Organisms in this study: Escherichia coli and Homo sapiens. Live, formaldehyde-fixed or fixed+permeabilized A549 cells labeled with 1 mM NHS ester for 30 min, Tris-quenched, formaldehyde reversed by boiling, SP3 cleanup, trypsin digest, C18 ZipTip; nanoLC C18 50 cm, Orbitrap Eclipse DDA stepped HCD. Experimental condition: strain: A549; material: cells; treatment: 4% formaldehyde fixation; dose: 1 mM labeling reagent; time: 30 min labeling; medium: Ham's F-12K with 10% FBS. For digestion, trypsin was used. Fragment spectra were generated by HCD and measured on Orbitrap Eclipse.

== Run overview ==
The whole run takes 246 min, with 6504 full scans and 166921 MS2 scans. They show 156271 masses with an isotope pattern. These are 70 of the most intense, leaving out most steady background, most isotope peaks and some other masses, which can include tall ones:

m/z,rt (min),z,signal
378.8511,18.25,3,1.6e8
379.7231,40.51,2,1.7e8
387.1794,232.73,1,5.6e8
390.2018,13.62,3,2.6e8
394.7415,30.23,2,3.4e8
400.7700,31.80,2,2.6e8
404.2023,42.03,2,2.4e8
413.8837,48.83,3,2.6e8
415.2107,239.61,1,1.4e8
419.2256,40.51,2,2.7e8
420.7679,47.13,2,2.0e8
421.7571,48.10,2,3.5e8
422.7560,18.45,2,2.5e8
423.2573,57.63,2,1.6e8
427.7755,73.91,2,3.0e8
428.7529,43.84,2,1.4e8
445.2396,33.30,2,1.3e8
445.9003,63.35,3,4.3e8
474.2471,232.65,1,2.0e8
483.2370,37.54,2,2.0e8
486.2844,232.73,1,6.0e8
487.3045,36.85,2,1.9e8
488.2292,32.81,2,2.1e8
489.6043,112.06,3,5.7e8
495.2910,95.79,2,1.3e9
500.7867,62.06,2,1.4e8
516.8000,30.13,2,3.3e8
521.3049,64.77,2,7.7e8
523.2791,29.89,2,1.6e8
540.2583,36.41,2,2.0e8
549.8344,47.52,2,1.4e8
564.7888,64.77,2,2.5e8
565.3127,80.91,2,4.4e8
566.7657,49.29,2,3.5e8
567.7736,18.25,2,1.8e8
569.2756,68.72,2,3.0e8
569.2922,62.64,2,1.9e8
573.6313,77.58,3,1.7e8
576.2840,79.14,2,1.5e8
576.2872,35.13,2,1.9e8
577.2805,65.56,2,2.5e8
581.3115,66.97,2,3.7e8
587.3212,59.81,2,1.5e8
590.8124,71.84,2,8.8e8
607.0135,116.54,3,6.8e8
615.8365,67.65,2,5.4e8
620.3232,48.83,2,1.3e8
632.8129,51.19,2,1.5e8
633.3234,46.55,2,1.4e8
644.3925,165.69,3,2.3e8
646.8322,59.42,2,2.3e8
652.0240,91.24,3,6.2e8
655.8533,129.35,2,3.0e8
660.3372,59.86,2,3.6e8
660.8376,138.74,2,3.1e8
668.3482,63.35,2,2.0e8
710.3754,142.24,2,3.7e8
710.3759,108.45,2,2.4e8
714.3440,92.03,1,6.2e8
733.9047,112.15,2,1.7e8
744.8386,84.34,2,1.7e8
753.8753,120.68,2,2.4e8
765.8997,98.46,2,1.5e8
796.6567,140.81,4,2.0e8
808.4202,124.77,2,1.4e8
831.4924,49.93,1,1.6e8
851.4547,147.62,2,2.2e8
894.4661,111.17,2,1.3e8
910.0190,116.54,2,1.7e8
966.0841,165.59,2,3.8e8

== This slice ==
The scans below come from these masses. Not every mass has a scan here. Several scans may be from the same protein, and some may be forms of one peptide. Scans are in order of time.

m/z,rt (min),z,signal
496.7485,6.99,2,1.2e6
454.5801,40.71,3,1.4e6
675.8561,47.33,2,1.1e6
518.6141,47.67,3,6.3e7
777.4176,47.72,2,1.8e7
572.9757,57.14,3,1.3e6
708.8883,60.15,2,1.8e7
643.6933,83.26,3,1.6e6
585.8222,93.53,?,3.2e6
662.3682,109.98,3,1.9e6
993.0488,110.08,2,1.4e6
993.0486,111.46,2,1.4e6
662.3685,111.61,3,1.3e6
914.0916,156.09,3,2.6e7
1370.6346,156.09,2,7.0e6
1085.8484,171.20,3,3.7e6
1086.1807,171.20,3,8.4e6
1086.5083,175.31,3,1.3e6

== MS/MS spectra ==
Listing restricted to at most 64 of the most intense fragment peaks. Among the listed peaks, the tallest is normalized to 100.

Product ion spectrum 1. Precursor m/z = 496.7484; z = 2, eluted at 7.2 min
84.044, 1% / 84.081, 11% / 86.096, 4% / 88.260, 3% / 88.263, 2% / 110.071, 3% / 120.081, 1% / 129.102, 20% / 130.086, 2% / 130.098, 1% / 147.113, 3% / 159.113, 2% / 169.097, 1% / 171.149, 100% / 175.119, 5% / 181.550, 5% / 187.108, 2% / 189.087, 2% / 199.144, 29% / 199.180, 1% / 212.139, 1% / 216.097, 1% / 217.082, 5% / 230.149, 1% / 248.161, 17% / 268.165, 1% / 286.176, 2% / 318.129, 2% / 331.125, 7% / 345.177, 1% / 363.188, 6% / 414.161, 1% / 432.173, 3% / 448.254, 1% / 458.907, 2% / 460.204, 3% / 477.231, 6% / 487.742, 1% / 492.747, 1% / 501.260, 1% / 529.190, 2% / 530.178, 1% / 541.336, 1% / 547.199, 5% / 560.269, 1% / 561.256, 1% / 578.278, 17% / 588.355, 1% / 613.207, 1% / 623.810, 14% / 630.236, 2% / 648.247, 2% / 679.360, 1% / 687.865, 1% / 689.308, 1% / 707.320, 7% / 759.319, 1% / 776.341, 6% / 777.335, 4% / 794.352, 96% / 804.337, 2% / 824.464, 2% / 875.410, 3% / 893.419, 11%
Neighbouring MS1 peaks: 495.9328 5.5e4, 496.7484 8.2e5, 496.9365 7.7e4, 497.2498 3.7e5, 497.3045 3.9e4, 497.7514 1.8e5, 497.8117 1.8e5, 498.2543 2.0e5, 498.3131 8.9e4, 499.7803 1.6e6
Top hit: VVSETNDTK
Probability correct: 99%
Alternatives: none
Labelled peaks: 171.149 = a2, 794.352 = y7, 199.144 = b2, 129.102 = y1-H2O, 578.278 = y5, 248.161 = y2, 893.419 = y8, 84.081 = imm(K-NH3), 331.125 = int TND, 707.320 = y6, 776.341 = y7-H2O, 363.188 = y3, 477.231 = y4, 217.082 = int SE, 147.113 = y1, 432.173 = int SETN, 875.410 = y8-H2O, 460.204 = y4-NH3, 318.129 = int SET, 189.087 = int SE-CO, 286.176 = b3, 187.108 = int VS, 130.086 = y1-NH3, 159.113 = int VS-CO, 216.097 = int TN, 560.269 = y5-H2O, 689.308 = y6-H2O, 169.097 = int VS-H2O, 268.165 = b3-H2O, 230.149 = y2-H2O, 345.177 = y3-H2O, 84.044 = imm(E-H2O), 561.256 = y5-NH3, 487.742 = precursor-H2O^2+

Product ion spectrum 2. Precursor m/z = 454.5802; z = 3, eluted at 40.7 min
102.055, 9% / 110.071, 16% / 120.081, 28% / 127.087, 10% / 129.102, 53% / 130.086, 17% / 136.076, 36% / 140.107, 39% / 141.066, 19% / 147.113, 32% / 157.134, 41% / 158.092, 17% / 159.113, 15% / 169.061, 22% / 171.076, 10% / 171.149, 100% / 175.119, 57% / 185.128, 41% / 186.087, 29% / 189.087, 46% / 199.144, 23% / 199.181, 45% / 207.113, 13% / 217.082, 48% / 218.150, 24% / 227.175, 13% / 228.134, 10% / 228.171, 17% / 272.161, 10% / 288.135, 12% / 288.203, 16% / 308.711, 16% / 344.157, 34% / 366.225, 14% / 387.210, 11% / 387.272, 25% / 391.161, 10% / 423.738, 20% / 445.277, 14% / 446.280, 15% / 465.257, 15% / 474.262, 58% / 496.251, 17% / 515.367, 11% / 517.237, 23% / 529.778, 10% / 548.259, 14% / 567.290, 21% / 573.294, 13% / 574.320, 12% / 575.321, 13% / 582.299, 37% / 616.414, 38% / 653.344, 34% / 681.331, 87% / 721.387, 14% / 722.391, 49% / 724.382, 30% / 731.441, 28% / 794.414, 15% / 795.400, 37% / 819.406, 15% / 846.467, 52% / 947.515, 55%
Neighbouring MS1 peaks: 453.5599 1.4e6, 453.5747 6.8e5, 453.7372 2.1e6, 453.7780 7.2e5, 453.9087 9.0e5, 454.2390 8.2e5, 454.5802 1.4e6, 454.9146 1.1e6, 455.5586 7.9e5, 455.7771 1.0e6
Relative to scan 1, the neutral mass is about 369.24 Da heavier. The peaks in common include scan 1's b2. Moved by the same mass: scan 1's y4 to 846.467 (y7 here), y5 to 947.515 (y8 here).
Top hit: VVSETN[Deamidated]DTKVLR
Probability correct: 99%
Alternatives: none
Labelled peaks: 171.149 = a2, 474.262 = y8^2+, 175.119 = y1, 947.515 = y8, 846.467 = y7, 616.414 = y5, 582.299 = y10^2+, 731.441 = y6, 387.272 = y3, 199.144 = b2, 423.738 = y7^2+, 158.092 = y1-NH3, 308.711 = y5^2+, 288.203 = y2, 465.257 = y8-H2O^2+, 366.225 = y6^2+, 573.294 = y10-H2O^2+, 515.367 = y4, 529.778 = y9-H2O^2+, 102.055 = imm(E)

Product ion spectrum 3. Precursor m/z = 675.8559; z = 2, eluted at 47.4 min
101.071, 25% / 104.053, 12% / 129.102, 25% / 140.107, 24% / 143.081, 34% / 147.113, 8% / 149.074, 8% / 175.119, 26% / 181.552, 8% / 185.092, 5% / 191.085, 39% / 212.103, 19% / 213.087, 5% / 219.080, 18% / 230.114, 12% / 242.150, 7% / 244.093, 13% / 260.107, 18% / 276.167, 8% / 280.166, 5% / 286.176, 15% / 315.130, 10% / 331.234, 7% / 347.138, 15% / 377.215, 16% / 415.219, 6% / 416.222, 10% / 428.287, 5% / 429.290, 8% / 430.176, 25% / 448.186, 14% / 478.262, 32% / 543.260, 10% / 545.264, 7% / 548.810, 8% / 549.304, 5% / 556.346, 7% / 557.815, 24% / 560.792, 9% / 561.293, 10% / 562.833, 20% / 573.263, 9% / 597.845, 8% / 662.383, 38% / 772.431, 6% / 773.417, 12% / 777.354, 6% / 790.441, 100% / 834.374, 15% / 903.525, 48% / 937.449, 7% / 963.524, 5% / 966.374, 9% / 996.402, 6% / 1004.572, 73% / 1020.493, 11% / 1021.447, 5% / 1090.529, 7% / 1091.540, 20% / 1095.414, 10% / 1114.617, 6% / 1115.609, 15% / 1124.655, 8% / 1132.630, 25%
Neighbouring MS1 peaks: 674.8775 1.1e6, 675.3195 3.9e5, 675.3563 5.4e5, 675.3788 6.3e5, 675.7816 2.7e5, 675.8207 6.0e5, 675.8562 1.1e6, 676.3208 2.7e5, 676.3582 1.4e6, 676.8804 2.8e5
Top hit: SMQTIQK[Propionyl]TTTR
Probability correct: 90%
Alternatives: none
Labelled peaks: 790.441 = y6, 1004.572 = y8, 903.525 = y7, 191.085 = a2, 662.383 = y5, 478.262 = y4, 175.119 = y1, 101.071 = imm(Q), 1132.630 = y9, 430.176 = b4-H2O, 557.815 = y9-H2O^2+, 212.103 = int QT-H2O, 219.080 = b2, 260.107 = int MQ, 377.215 = y3, 347.138 = b3, 1115.609 = y9-NH3, 286.176 = int K[Propionyl]T, 448.186 = b4, 230.114 = int QT, 104.053 = imm(M), 773.417 = y6-NH3, 543.260 = b5-H2O, 276.167 = y2, 242.150 = int IQ, 1114.617 = y9-H2O, 772.431 = y6-H2O

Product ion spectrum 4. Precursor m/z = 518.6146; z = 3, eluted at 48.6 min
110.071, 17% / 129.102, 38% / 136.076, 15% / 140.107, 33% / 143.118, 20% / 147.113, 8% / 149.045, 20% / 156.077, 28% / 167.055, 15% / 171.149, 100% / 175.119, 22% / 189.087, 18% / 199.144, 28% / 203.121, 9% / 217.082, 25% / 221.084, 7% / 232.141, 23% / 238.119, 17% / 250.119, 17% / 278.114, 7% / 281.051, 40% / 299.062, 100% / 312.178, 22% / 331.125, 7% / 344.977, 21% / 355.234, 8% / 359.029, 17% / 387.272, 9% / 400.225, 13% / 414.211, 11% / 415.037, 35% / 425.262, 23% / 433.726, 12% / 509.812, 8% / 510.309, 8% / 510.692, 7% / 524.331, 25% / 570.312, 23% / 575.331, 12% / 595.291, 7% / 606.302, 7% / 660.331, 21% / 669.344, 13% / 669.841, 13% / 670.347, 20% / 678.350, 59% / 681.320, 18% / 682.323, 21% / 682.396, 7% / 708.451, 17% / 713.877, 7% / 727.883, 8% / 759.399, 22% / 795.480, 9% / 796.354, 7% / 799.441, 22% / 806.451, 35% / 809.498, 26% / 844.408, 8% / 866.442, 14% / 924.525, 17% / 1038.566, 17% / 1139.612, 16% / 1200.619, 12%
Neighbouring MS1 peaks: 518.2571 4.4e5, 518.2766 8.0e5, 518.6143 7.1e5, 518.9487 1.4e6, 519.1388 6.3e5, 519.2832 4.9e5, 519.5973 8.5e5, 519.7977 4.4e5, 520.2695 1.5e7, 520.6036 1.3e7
Against scan 1, the neutral mass is about 561.34 Da heavier. Recurring here: that scan's b2. Shifted by that mass: scan 1's y1 to 708.451 (y5 here), y2 to 809.498 (y6 here), y3 to 924.525 (y7 here), y4 to 1038.566 (y8 here), y5 to 1139.612 (y9 here).
Top hit: VVSETNDTK[Propionyl]VLRH
Probability correct: 90%
Alternatives: none
Labelled peaks: 171.149 = a2, 678.350 = y11^2+, 156.077 = y1, 199.144 = b2, 809.498 = y6, 524.331 = y4, 425.262 = y3, 570.312 = y9^2+, 312.178 = y2, 670.347 = y11-NH3^2+ isotope, 708.451 = y5, 110.071 = imm(H), 924.525 = y7, 1038.566 = y8, 1139.612 = y9, 669.841 = y11-NH3^2+, 669.344 = y11-H2O^2+, 727.883 = y12^2+, 331.125 = int TND

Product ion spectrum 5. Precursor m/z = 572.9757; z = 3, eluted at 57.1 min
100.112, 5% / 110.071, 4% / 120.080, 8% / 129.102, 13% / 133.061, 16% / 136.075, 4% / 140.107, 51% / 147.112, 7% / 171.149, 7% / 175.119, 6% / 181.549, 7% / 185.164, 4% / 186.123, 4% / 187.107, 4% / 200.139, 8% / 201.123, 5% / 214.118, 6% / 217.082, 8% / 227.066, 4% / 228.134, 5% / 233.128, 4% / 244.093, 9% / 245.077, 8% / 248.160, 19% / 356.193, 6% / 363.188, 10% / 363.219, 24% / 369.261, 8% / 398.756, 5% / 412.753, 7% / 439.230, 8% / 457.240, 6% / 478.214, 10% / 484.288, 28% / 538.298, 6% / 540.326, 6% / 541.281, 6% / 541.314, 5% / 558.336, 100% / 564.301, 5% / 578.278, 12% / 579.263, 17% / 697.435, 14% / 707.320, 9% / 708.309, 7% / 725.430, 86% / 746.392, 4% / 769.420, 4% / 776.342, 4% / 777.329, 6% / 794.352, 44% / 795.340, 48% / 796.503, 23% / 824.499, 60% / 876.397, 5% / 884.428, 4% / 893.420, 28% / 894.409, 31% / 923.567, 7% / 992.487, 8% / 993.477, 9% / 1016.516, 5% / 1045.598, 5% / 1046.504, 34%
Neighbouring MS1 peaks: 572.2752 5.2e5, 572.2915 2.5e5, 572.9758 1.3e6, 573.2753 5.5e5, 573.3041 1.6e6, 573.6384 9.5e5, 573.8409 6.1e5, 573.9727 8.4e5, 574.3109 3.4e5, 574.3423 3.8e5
Relative to scan 1, this peptide measures about 724.42 Da heavier. Recurring here: that scan's y1, y2, y3, y5, y6, y7 and y8. Shifted by that mass: scan 1's b2 to 923.567 (b8 here).
Top hit: RIVDGK[Propionyl]VVSETNDTK
Probability correct: 90%
Alternatives: none
Labelled peaks: 725.430 = b6, 824.499 = b7, 794.352 = y7, 893.420 = y8, 484.288 = b4, 363.219 = b6^2+, 796.503 = a7, 248.160 = y2, 697.435 = a6, 129.102 = y1-H2O, 578.278 = y5, 363.188 = y3, 707.320 = y6, 217.082 = int SE, 369.261 = b3, 992.487 = y9, 147.112 = y1, 923.567 = b8, 412.753 = b7^2+, 777.329 = y7-NH3, 876.397 = y8-NH3, 541.314 = b5, 776.342 = y7-H2O, 187.107 = int VS

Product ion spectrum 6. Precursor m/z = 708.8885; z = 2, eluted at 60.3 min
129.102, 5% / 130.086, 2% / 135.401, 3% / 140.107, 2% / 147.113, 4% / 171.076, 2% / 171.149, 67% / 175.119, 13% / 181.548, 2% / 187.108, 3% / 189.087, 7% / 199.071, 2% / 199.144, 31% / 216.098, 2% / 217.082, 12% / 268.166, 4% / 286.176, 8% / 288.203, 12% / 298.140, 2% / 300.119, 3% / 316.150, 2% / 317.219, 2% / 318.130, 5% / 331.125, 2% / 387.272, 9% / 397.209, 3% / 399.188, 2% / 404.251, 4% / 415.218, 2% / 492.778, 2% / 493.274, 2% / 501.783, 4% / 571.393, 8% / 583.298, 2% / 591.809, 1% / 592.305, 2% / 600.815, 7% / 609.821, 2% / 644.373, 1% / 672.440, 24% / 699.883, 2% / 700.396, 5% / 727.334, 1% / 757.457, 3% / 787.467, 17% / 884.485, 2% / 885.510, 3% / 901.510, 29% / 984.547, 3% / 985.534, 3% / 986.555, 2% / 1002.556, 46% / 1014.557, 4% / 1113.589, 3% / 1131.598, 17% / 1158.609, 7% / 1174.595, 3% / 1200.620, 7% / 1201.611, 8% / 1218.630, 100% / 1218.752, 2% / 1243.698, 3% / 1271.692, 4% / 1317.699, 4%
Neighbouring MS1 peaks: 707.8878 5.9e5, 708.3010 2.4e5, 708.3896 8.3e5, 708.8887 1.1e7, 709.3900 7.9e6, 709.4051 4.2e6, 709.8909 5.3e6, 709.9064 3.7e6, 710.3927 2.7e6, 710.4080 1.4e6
Compared with scan 4, this peptide measures about 137.06 Da lighter. The peaks in common include scan 4's b2. Shifted by that mass: scan 4's y2 to 175.119 (y1 here), y3 to 288.203 (y2 here), y4 to 387.272 (y3 here), y5 to 571.393 (y4 here), y6 to 672.440 (y5 here).
Top hit: VVSETNDTK[Propionyl]VLR
Probability correct: 90%
Alternatives: none
Labelled peaks: 1218.630 = y10, 171.149 = a2, 1002.556 = y8, 199.144 = b2, 901.510 = y7, 672.440 = y5, 1131.598 = y9, 787.467 = y6, 175.119 = y1, 217.082 = int SE, 288.203 = y2, 387.272 = y3, 286.176 = b3, 571.393 = y4, 1201.611 = y10-NH3, 189.087 = int SE-CO, 1200.620 = y10-H2O, 600.815 = y10-H2O^2+, 318.130 = int SET, 501.783 = y8^2+, 268.166 = b3-H2O, 1317.699 = y11, 300.119 = int SET-H2O, 1113.589 = y9-H2O, 397.209 = b4-H2O, 187.108 = int VS, 985.534 = y8-NH3, 984.547 = y8-H2O, 884.485 = y7-NH3, 298.140 = int VSE-H2O, 492.778 = y8-H2O^2+, 699.883 = precursor-H2O^2+, 216.098 = int TN, 493.274 = y8-NH3^2+, 609.821 = y10^2+, 331.125 = int TND, 415.218 = b4, 199.071 = int SE-H2O, 316.150 = int VSE

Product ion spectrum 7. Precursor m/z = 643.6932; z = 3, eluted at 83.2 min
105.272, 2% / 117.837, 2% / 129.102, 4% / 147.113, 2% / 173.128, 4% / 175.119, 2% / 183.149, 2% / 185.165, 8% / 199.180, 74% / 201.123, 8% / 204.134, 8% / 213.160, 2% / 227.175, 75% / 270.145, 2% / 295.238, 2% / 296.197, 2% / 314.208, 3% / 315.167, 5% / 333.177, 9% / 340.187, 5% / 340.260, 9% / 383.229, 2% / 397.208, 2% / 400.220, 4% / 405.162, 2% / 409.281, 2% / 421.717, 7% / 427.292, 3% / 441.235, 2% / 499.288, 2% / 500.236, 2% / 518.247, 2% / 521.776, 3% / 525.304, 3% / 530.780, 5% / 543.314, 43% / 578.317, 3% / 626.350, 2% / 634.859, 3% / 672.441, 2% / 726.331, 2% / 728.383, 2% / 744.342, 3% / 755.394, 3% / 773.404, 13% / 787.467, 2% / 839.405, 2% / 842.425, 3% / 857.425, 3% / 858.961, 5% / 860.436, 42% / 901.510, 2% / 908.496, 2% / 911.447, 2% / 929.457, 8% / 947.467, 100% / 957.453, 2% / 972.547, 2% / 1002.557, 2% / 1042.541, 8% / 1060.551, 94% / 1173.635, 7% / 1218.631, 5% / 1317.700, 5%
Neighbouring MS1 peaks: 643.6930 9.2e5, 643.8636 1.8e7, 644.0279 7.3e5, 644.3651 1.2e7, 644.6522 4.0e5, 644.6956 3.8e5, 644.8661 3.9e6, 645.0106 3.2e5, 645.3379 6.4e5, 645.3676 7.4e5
Top hit: IVDGKVVSETNDTK[Propionyl]VLR
Probability correct: 35%
Alternatives: something unlisted [65%]
Labelled peaks: 185.165 = a2, 1218.631 = y10, 858.961 = y15^2+, 1317.700 = y11, 901.510 = y7, 213.160 = b2, 672.441 = y5, 1002.557 = y8, 787.467 = y6, 175.119 = y1, 908.496 = y16^2+

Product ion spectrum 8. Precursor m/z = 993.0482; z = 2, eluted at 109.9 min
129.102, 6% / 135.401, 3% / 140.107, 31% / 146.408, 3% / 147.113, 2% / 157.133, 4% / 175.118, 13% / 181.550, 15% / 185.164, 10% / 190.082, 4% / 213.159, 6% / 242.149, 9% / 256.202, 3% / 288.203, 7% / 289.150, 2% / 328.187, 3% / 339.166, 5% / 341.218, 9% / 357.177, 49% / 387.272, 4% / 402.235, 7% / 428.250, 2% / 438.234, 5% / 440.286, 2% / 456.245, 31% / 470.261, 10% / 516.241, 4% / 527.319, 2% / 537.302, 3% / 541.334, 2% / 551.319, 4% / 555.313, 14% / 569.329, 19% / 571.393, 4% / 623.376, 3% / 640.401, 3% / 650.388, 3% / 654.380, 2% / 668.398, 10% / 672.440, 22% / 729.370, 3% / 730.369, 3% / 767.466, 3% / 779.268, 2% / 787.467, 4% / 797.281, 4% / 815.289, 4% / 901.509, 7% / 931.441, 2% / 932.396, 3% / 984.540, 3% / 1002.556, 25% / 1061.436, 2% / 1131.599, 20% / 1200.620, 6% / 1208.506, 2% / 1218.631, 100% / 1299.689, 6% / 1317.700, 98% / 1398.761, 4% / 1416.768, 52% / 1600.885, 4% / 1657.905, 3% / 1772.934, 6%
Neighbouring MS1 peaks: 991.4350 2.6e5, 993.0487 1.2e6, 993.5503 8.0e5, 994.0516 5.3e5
Compared with scan 6, the neutral mass is about 568.32 Da heavier. The peaks in common include that scan's y4, y5, y6, y7, y8, y9, y10 and y11. Moved by the same mass: scan 6's b2 to 767.466 (b7 here).
Top hit: IVDGK[Propionyl]VVSETNDTK[Propionyl]VLR
Probability correct: 90%
Alternatives: none
Labelled peaks: 1218.631 = y10, 1317.700 = y11, 1416.768 = y12, 357.177 = int DGK[Propionyl], 456.245 = int VDGK[Propionyl], 1002.556 = y8, 672.440 = y5, 1131.599 = y9, 569.329 = b5, 175.118 = y1, 668.398 = b6, 185.164 = a2, 242.149 = int GK[Propionyl], 341.218 = int GK[Propionyl]V, 901.509 = y7, 288.203 = y2, 1299.689 = y11-H2O, 1772.934 = y15, 213.159 = b2, 1200.620 = y10-H2O, 787.467 = y6, 571.393 = y4, 387.272 = y3, 551.319 = b5-H2O, 1600.885 = y13, 1398.761 = y12-H2O, 1657.905 = y14, 328.187 = b3, 650.388 = b6-H2O, 640.401 = a6, 984.540 = precursor-NH3^2+, 767.466 = b7, 541.334 = a5, 440.286 = int GK[Propionyl]VV

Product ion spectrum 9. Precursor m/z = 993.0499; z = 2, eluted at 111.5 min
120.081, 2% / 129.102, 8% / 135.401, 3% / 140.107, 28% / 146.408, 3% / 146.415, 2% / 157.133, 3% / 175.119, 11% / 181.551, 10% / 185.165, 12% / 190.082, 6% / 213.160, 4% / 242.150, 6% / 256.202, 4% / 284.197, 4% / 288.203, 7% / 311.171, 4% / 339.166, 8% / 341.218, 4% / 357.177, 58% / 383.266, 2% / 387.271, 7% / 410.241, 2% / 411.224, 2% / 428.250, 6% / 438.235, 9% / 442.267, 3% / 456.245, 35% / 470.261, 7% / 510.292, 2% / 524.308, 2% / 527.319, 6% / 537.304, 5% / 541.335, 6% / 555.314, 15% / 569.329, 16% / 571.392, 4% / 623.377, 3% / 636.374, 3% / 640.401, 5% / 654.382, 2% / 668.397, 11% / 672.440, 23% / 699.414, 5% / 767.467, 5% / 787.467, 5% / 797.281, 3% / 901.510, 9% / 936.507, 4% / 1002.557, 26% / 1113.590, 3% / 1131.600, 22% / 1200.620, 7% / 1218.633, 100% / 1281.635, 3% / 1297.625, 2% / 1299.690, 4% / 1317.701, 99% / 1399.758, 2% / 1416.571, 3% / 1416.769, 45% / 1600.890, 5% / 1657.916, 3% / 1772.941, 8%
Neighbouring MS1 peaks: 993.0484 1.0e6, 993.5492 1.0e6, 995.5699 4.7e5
The same precursor as scan 8, but 2 min later. Recurring here: that scan's y8, y9, y10, y11, y12, y13, y14 and y15.
Top hit: IVDGK[Propionyl]VVSETNDTK[Propionyl]VLR
Probability correct: 90%
Alternatives: none
Labelled peaks: 1218.633 = y10, 1317.701 = y11, 357.177 = int DGK[Propionyl], 1416.769 = y12, 456.245 = int VDGK[Propionyl], 1002.557 = y8, 672.440 = y5, 1131.600 = y9, 569.329 = b5, 185.165 = a2, 175.119 = y1, 668.397 = b6, 901.510 = y7, 1772.941 = y15, 288.203 = y2, 387.271 = y3, 1200.620 = y10-H2O, 541.335 = a5, 242.150 = int GK[Propionyl], 787.467 = y6, 1600.890 = y13, 640.401 = a6, 767.467 = b7, 341.218 = int GK[Propionyl]V, 1299.690 = y11-H2O, 936.507 = y16^2+, 256.202 = int K[Propionyl]V-CO, 213.160 = b2, 284.197 = int K[Propionyl]V, 571.392 = y4, 1657.916 = y14, 1113.590 = y9-H2O, 383.266 = int K[Propionyl]VV

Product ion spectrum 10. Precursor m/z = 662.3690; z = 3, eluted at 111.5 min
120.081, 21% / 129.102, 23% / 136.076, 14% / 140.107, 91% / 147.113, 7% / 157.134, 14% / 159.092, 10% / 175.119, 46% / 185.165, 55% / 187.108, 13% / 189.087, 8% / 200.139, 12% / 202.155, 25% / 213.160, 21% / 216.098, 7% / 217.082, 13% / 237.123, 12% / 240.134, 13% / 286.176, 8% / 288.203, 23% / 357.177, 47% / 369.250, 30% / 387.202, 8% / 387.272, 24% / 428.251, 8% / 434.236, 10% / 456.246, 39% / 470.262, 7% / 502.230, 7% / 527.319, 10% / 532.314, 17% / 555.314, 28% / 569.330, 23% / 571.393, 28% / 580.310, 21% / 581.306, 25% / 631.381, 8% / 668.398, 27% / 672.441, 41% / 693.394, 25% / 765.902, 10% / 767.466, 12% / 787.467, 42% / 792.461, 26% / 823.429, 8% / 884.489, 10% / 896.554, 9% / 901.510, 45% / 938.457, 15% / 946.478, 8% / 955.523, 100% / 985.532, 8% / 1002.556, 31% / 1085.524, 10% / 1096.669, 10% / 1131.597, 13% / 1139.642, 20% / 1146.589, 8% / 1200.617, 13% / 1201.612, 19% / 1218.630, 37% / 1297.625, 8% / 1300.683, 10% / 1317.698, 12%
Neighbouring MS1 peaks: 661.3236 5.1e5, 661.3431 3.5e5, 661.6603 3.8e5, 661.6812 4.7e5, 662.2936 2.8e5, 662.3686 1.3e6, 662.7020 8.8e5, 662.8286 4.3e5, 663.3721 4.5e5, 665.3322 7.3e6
The same neutral mass as scan 9, at another charge and at about the same time. Shared peaks include that scan's y4, y5, y6, y7, y8, y9, y10 and y11.
Top hit: IVDGK[Propionyl]VVSETNDTK[Propionyl]VLR
Probability correct: 90%
Alternatives: none
Labelled peaks: 185.165 = a2, 357.177 = int DGK[Propionyl], 175.119 = y1, 901.510 = y7, 787.467 = y6, 672.441 = y5, 456.246 = int VDGK[Propionyl], 1218.630 = y10, 1002.556 = y8, 571.393 = y4, 668.398 = b6, 387.272 = y3, 288.203 = y2, 569.330 = b5, 213.160 = b2, 1201.612 = y10-NH3, 187.108 = int VS, 1200.617 = y10-H2O, 1131.597 = y9, 217.082 = int SE, 1317.698 = y11, 767.466 = b7, 884.489 = y7-NH3, 1300.683 = y11-NH3, 985.532 = y8-NH3, 286.176 = int TK[Propionyl], 189.087 = int SE-CO, 216.098 = int TN

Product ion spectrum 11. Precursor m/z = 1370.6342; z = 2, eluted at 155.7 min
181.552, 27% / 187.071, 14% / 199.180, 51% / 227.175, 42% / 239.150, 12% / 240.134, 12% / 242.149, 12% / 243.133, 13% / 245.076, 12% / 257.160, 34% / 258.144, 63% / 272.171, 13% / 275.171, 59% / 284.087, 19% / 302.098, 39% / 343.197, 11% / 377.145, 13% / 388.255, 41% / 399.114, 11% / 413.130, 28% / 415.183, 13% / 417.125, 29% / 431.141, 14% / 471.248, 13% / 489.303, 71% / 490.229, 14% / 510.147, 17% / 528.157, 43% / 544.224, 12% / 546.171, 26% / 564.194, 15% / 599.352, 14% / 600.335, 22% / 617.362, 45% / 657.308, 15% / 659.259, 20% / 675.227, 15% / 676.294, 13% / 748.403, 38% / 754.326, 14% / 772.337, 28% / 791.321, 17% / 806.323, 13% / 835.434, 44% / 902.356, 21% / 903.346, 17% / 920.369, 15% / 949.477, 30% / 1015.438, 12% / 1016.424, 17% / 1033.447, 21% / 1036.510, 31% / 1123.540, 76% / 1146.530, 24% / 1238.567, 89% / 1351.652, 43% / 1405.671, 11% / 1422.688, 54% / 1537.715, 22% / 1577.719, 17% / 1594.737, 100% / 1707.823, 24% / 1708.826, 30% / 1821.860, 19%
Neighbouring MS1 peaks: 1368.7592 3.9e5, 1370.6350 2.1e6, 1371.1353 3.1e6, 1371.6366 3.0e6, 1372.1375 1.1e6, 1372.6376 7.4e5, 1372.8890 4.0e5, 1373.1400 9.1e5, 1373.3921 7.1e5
Top hit: LLEDGEDFNLGDALDSSNSMQTIQK
Probability correct: 99%
Alternatives: none
Labelled peaks: 1594.737 = y15, 1238.567 = y11, 1123.540 = y10, 489.303 = y4, 258.144 = y2-NH3, 275.171 = y2, 1422.688 = y13, 199.180 = a2, 617.362 = y5, 835.434 = y7, 1351.652 = y12, 227.175 = b2, 388.255 = y3, 302.098 = int EDG, 748.403 = y6, 257.160 = y2-H2O, 1036.510 = y9, 949.477 = y8, 1708.826 = y16 isotope, 417.125 = int DGED, 772.337 = b7, 1707.823 = y16, 1146.530 = b10, 600.335 = y5-NH3, 1537.715 = y14, 1033.447 = b9, 284.087 = int EDG-H2O, 1821.860 = y17, 1577.719 = y15-NH3, 1016.424 = b9-NH3, 657.308 = b6, 431.141 = int EDGE, 754.326 = b7-H2O, 490.229 = int DFNL, 187.071 = int GE, 599.352 = y5-H2O, 415.183 = int LEDG, 243.133 = int LE, 377.145 = int DFN, 471.248 = b4, 242.149 = int IQ, 1015.438 = b9-H2O, 245.076 = int ED, 1405.671 = y13-NH3, 343.197 = int QTI

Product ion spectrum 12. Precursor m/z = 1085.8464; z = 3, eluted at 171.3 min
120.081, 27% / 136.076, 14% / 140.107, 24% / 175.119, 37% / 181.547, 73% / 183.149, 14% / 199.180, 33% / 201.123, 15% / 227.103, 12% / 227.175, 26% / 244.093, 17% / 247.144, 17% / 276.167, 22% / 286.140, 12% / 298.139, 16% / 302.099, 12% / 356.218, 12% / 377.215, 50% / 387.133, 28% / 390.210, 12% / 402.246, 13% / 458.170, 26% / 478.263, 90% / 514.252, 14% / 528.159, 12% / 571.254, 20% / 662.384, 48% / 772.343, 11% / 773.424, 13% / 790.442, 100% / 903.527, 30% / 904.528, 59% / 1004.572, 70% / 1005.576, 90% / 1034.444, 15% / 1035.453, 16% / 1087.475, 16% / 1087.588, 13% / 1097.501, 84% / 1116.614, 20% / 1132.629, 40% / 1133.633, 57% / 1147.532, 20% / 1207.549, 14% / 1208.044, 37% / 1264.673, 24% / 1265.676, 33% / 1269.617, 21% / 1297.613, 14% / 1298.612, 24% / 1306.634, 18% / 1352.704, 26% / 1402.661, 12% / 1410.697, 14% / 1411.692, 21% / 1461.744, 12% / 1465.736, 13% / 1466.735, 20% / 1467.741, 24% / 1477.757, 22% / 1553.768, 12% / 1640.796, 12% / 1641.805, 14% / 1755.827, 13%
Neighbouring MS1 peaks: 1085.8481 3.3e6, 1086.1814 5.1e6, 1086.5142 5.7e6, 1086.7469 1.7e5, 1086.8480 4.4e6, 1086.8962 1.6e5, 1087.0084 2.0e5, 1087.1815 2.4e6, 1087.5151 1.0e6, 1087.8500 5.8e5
Top hit: LLEDGEDFNLGDALDSSNSMQTIQK[Propionyl]TTTR
Probability correct: 40%
Alternatives: something unlisted [60%]
Labelled peaks: 790.442 = y6, 478.263 = y4, 1004.572 = y8, 1133.633 = y9 isotope, 377.215 = y3, 662.384 = y5, 1132.629 = y9, 175.119 = y1, 199.180 = a2, 903.527 = y7, 120.081 = imm(F), 227.175 = b2, 276.167 = y2, 244.093 = int GDA, 356.218 = b3, 286.140 = int LGD, 302.099 = int EDG, 772.343 = b7

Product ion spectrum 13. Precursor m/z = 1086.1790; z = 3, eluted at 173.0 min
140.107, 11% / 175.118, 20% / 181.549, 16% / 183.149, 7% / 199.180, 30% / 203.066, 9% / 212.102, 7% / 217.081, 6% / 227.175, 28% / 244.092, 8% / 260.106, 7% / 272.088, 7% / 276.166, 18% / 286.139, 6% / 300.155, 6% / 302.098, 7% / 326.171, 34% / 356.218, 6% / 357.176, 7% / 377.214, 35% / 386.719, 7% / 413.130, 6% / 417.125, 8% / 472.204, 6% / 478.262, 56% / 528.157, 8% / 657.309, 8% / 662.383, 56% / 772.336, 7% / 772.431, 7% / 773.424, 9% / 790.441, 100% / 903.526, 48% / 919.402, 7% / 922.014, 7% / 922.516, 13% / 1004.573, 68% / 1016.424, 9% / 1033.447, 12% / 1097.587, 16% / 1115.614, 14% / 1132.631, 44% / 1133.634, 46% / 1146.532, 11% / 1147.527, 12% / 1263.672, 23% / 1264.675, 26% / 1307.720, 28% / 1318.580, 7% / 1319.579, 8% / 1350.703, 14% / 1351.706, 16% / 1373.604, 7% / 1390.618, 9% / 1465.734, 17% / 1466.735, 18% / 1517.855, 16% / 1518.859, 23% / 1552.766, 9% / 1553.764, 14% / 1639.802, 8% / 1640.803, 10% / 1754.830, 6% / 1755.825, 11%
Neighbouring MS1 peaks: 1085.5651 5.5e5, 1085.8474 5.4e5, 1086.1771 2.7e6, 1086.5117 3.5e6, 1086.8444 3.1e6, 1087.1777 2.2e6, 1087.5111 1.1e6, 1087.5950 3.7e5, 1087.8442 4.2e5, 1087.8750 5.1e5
Against scan 11, this peptide measures about 516.26 Da heavier. Recurring here: that scan's b2, b6, b7, b9 and b10. Moved by the same mass: scan 11's y5 to 1133.634 (y9 here), y6 to 1264.675 (y10 here), y7 to 1351.706 (y11 here), y8 to 1465.734 (y12 here), y9 to 1552.766 (y13 here).
Top hit: LLEDGEDFNLGDALDSSNSMQTIQK[Carbamidomethyl]TTTR
Probability correct: 70%
Alternatives: something unlisted [30%]
Labelled peaks: 478.262 = y4, 1133.634 = y9, 377.214 = y3, 199.180 = a2, 227.175 = b2, 1264.675 = y10, 175.118 = y1, 276.166 = y2, 1466.735 = y12 isotope, 1465.734 = y12, 1351.706 = y11, 1115.614 = y9-H2O, 1553.764 = y13 isotope, 1033.447 = b9, 1147.527 = b10 isotope, 1146.532 = b10, 1755.825 = y15 isotope, 1640.803 = y14 isotope, 1552.766 = y13, 773.424 = y6-H2O, 1016.424 = b9-NH3, 1639.802 = y14, 1319.579 = b12 isotope, 244.092 = int GDA, 657.309 = b6, 417.125 = int DGED, 1318.580 = b12, 772.336 = b7, 302.098 = int EDG, 357.176 = int LGDA, 919.402 = b8, 1754.830 = y15, 300.155 = int DAL, 356.218 = b3, 286.139 = int LGD

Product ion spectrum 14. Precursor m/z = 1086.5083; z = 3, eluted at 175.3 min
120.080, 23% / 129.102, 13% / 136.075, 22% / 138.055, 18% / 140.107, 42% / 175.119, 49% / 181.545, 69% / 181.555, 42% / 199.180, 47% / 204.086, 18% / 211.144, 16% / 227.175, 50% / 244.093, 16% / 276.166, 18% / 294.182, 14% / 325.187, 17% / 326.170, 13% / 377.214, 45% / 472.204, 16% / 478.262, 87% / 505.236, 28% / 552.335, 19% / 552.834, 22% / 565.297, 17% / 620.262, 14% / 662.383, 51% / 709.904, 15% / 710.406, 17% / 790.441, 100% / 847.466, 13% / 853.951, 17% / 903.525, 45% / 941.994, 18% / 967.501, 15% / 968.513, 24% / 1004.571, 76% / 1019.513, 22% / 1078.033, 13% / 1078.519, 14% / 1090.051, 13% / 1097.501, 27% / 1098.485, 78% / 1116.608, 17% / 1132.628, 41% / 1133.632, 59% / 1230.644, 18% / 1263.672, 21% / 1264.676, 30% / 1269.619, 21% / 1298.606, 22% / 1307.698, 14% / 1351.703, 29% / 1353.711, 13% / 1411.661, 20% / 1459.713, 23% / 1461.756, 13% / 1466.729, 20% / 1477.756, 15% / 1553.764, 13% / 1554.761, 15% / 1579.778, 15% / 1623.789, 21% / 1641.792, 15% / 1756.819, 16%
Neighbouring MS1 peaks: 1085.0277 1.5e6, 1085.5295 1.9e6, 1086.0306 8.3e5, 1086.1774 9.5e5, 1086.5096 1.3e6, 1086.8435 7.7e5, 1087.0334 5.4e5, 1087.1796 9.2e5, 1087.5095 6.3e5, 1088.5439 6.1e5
Top hit: LLEDGEDFNLGDALDSSNSMQTIQK[Carboxymethyl]TTTR
Probability correct: 35%
Alternatives: something unlisted [65%]
Labelled peaks: 478.262 = y4, 227.175 = b2, 175.119 = y1, 199.180 = a2, 377.214 = y3, 120.080 = imm(F), 1466.729 = y12, 276.166 = y2, 1116.608 = y9-H2O, 244.093 = int GDA, 1554.761 = y13 isotope, 1553.764 = y13

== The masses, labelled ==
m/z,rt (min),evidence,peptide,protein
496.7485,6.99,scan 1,VVSETNDTK,KRT18 (or a close relative)
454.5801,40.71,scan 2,VVSETN[Deamidated]DTKVLR,KRT18 (or a close relative)
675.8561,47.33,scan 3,SMQTIQK[Propionyl]TTTR,KRT18 (or a close relative)
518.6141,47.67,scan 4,VVSETNDTK[Propionyl]VLRH,KRT18 (or a close relative)
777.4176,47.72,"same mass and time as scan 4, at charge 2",VVSETNDTK[Propionyl]VLRH,KRT18 (or a close relative)
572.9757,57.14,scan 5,RIVDGK[Propionyl]VVSETNDTK,KRT18 (or a close relative)
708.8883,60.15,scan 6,VVSETNDTK[Propionyl]VLR,KRT18 (or a close relative)
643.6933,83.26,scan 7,IVDGKVVSETNDTK[Propionyl]VLR (only a guess),"KRT18 (or a close relative), if the peptide is right"
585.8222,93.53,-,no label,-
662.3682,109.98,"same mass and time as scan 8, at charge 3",IVDGK[Propionyl]VVSETNDTK[Propionyl]VLR,KRT18 (or a close relative)
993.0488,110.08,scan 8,IVDGK[Propionyl]VVSETNDTK[Propionyl]VLR,KRT18 (or a close relative)
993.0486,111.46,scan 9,IVDGK[Propionyl]VVSETNDTK[Propionyl]VLR,KRT18 (or a close relative)
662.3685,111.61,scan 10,IVDGK[Propionyl]VVSETNDTK[Propionyl]VLR,KRT18 (or a close relative)
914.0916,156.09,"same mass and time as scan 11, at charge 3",LLEDGEDFNLGDALDSSNSMQTIQK,KRT18 (or a close relative)
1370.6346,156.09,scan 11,LLEDGEDFNLGDALDSSNSMQTIQK,KRT18 (or a close relative)
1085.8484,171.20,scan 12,LLEDGEDFNLGDALDSSNSMQTIQK[Propionyl]TTTR (only a guess),"KRT18 (or a close relative), if the peptide is right"
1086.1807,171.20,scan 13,LLEDGEDFNLGDALDSSNSMQTIQK[Carbamidomethyl]TTTR (uncertain),"KRT18 (or a close relative), if the peptide is right"
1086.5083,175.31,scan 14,LLEDGEDFNLGDALDSSNSMQTIQK[Carboxymethyl]TTTR (only a guess),"KRT18 (or a close relative), if the peptide is right"

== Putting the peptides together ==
- Scans 1, 2, 3, 4, 5, 6, 8, 9, 10 and 11: 7 peptides of Keratin, type I cytoskeletal 18 (KRT18, P05783). These scans cover residues 383-430 of its 430 residues. Scans 7, 12, 13 and 14 may belong here too.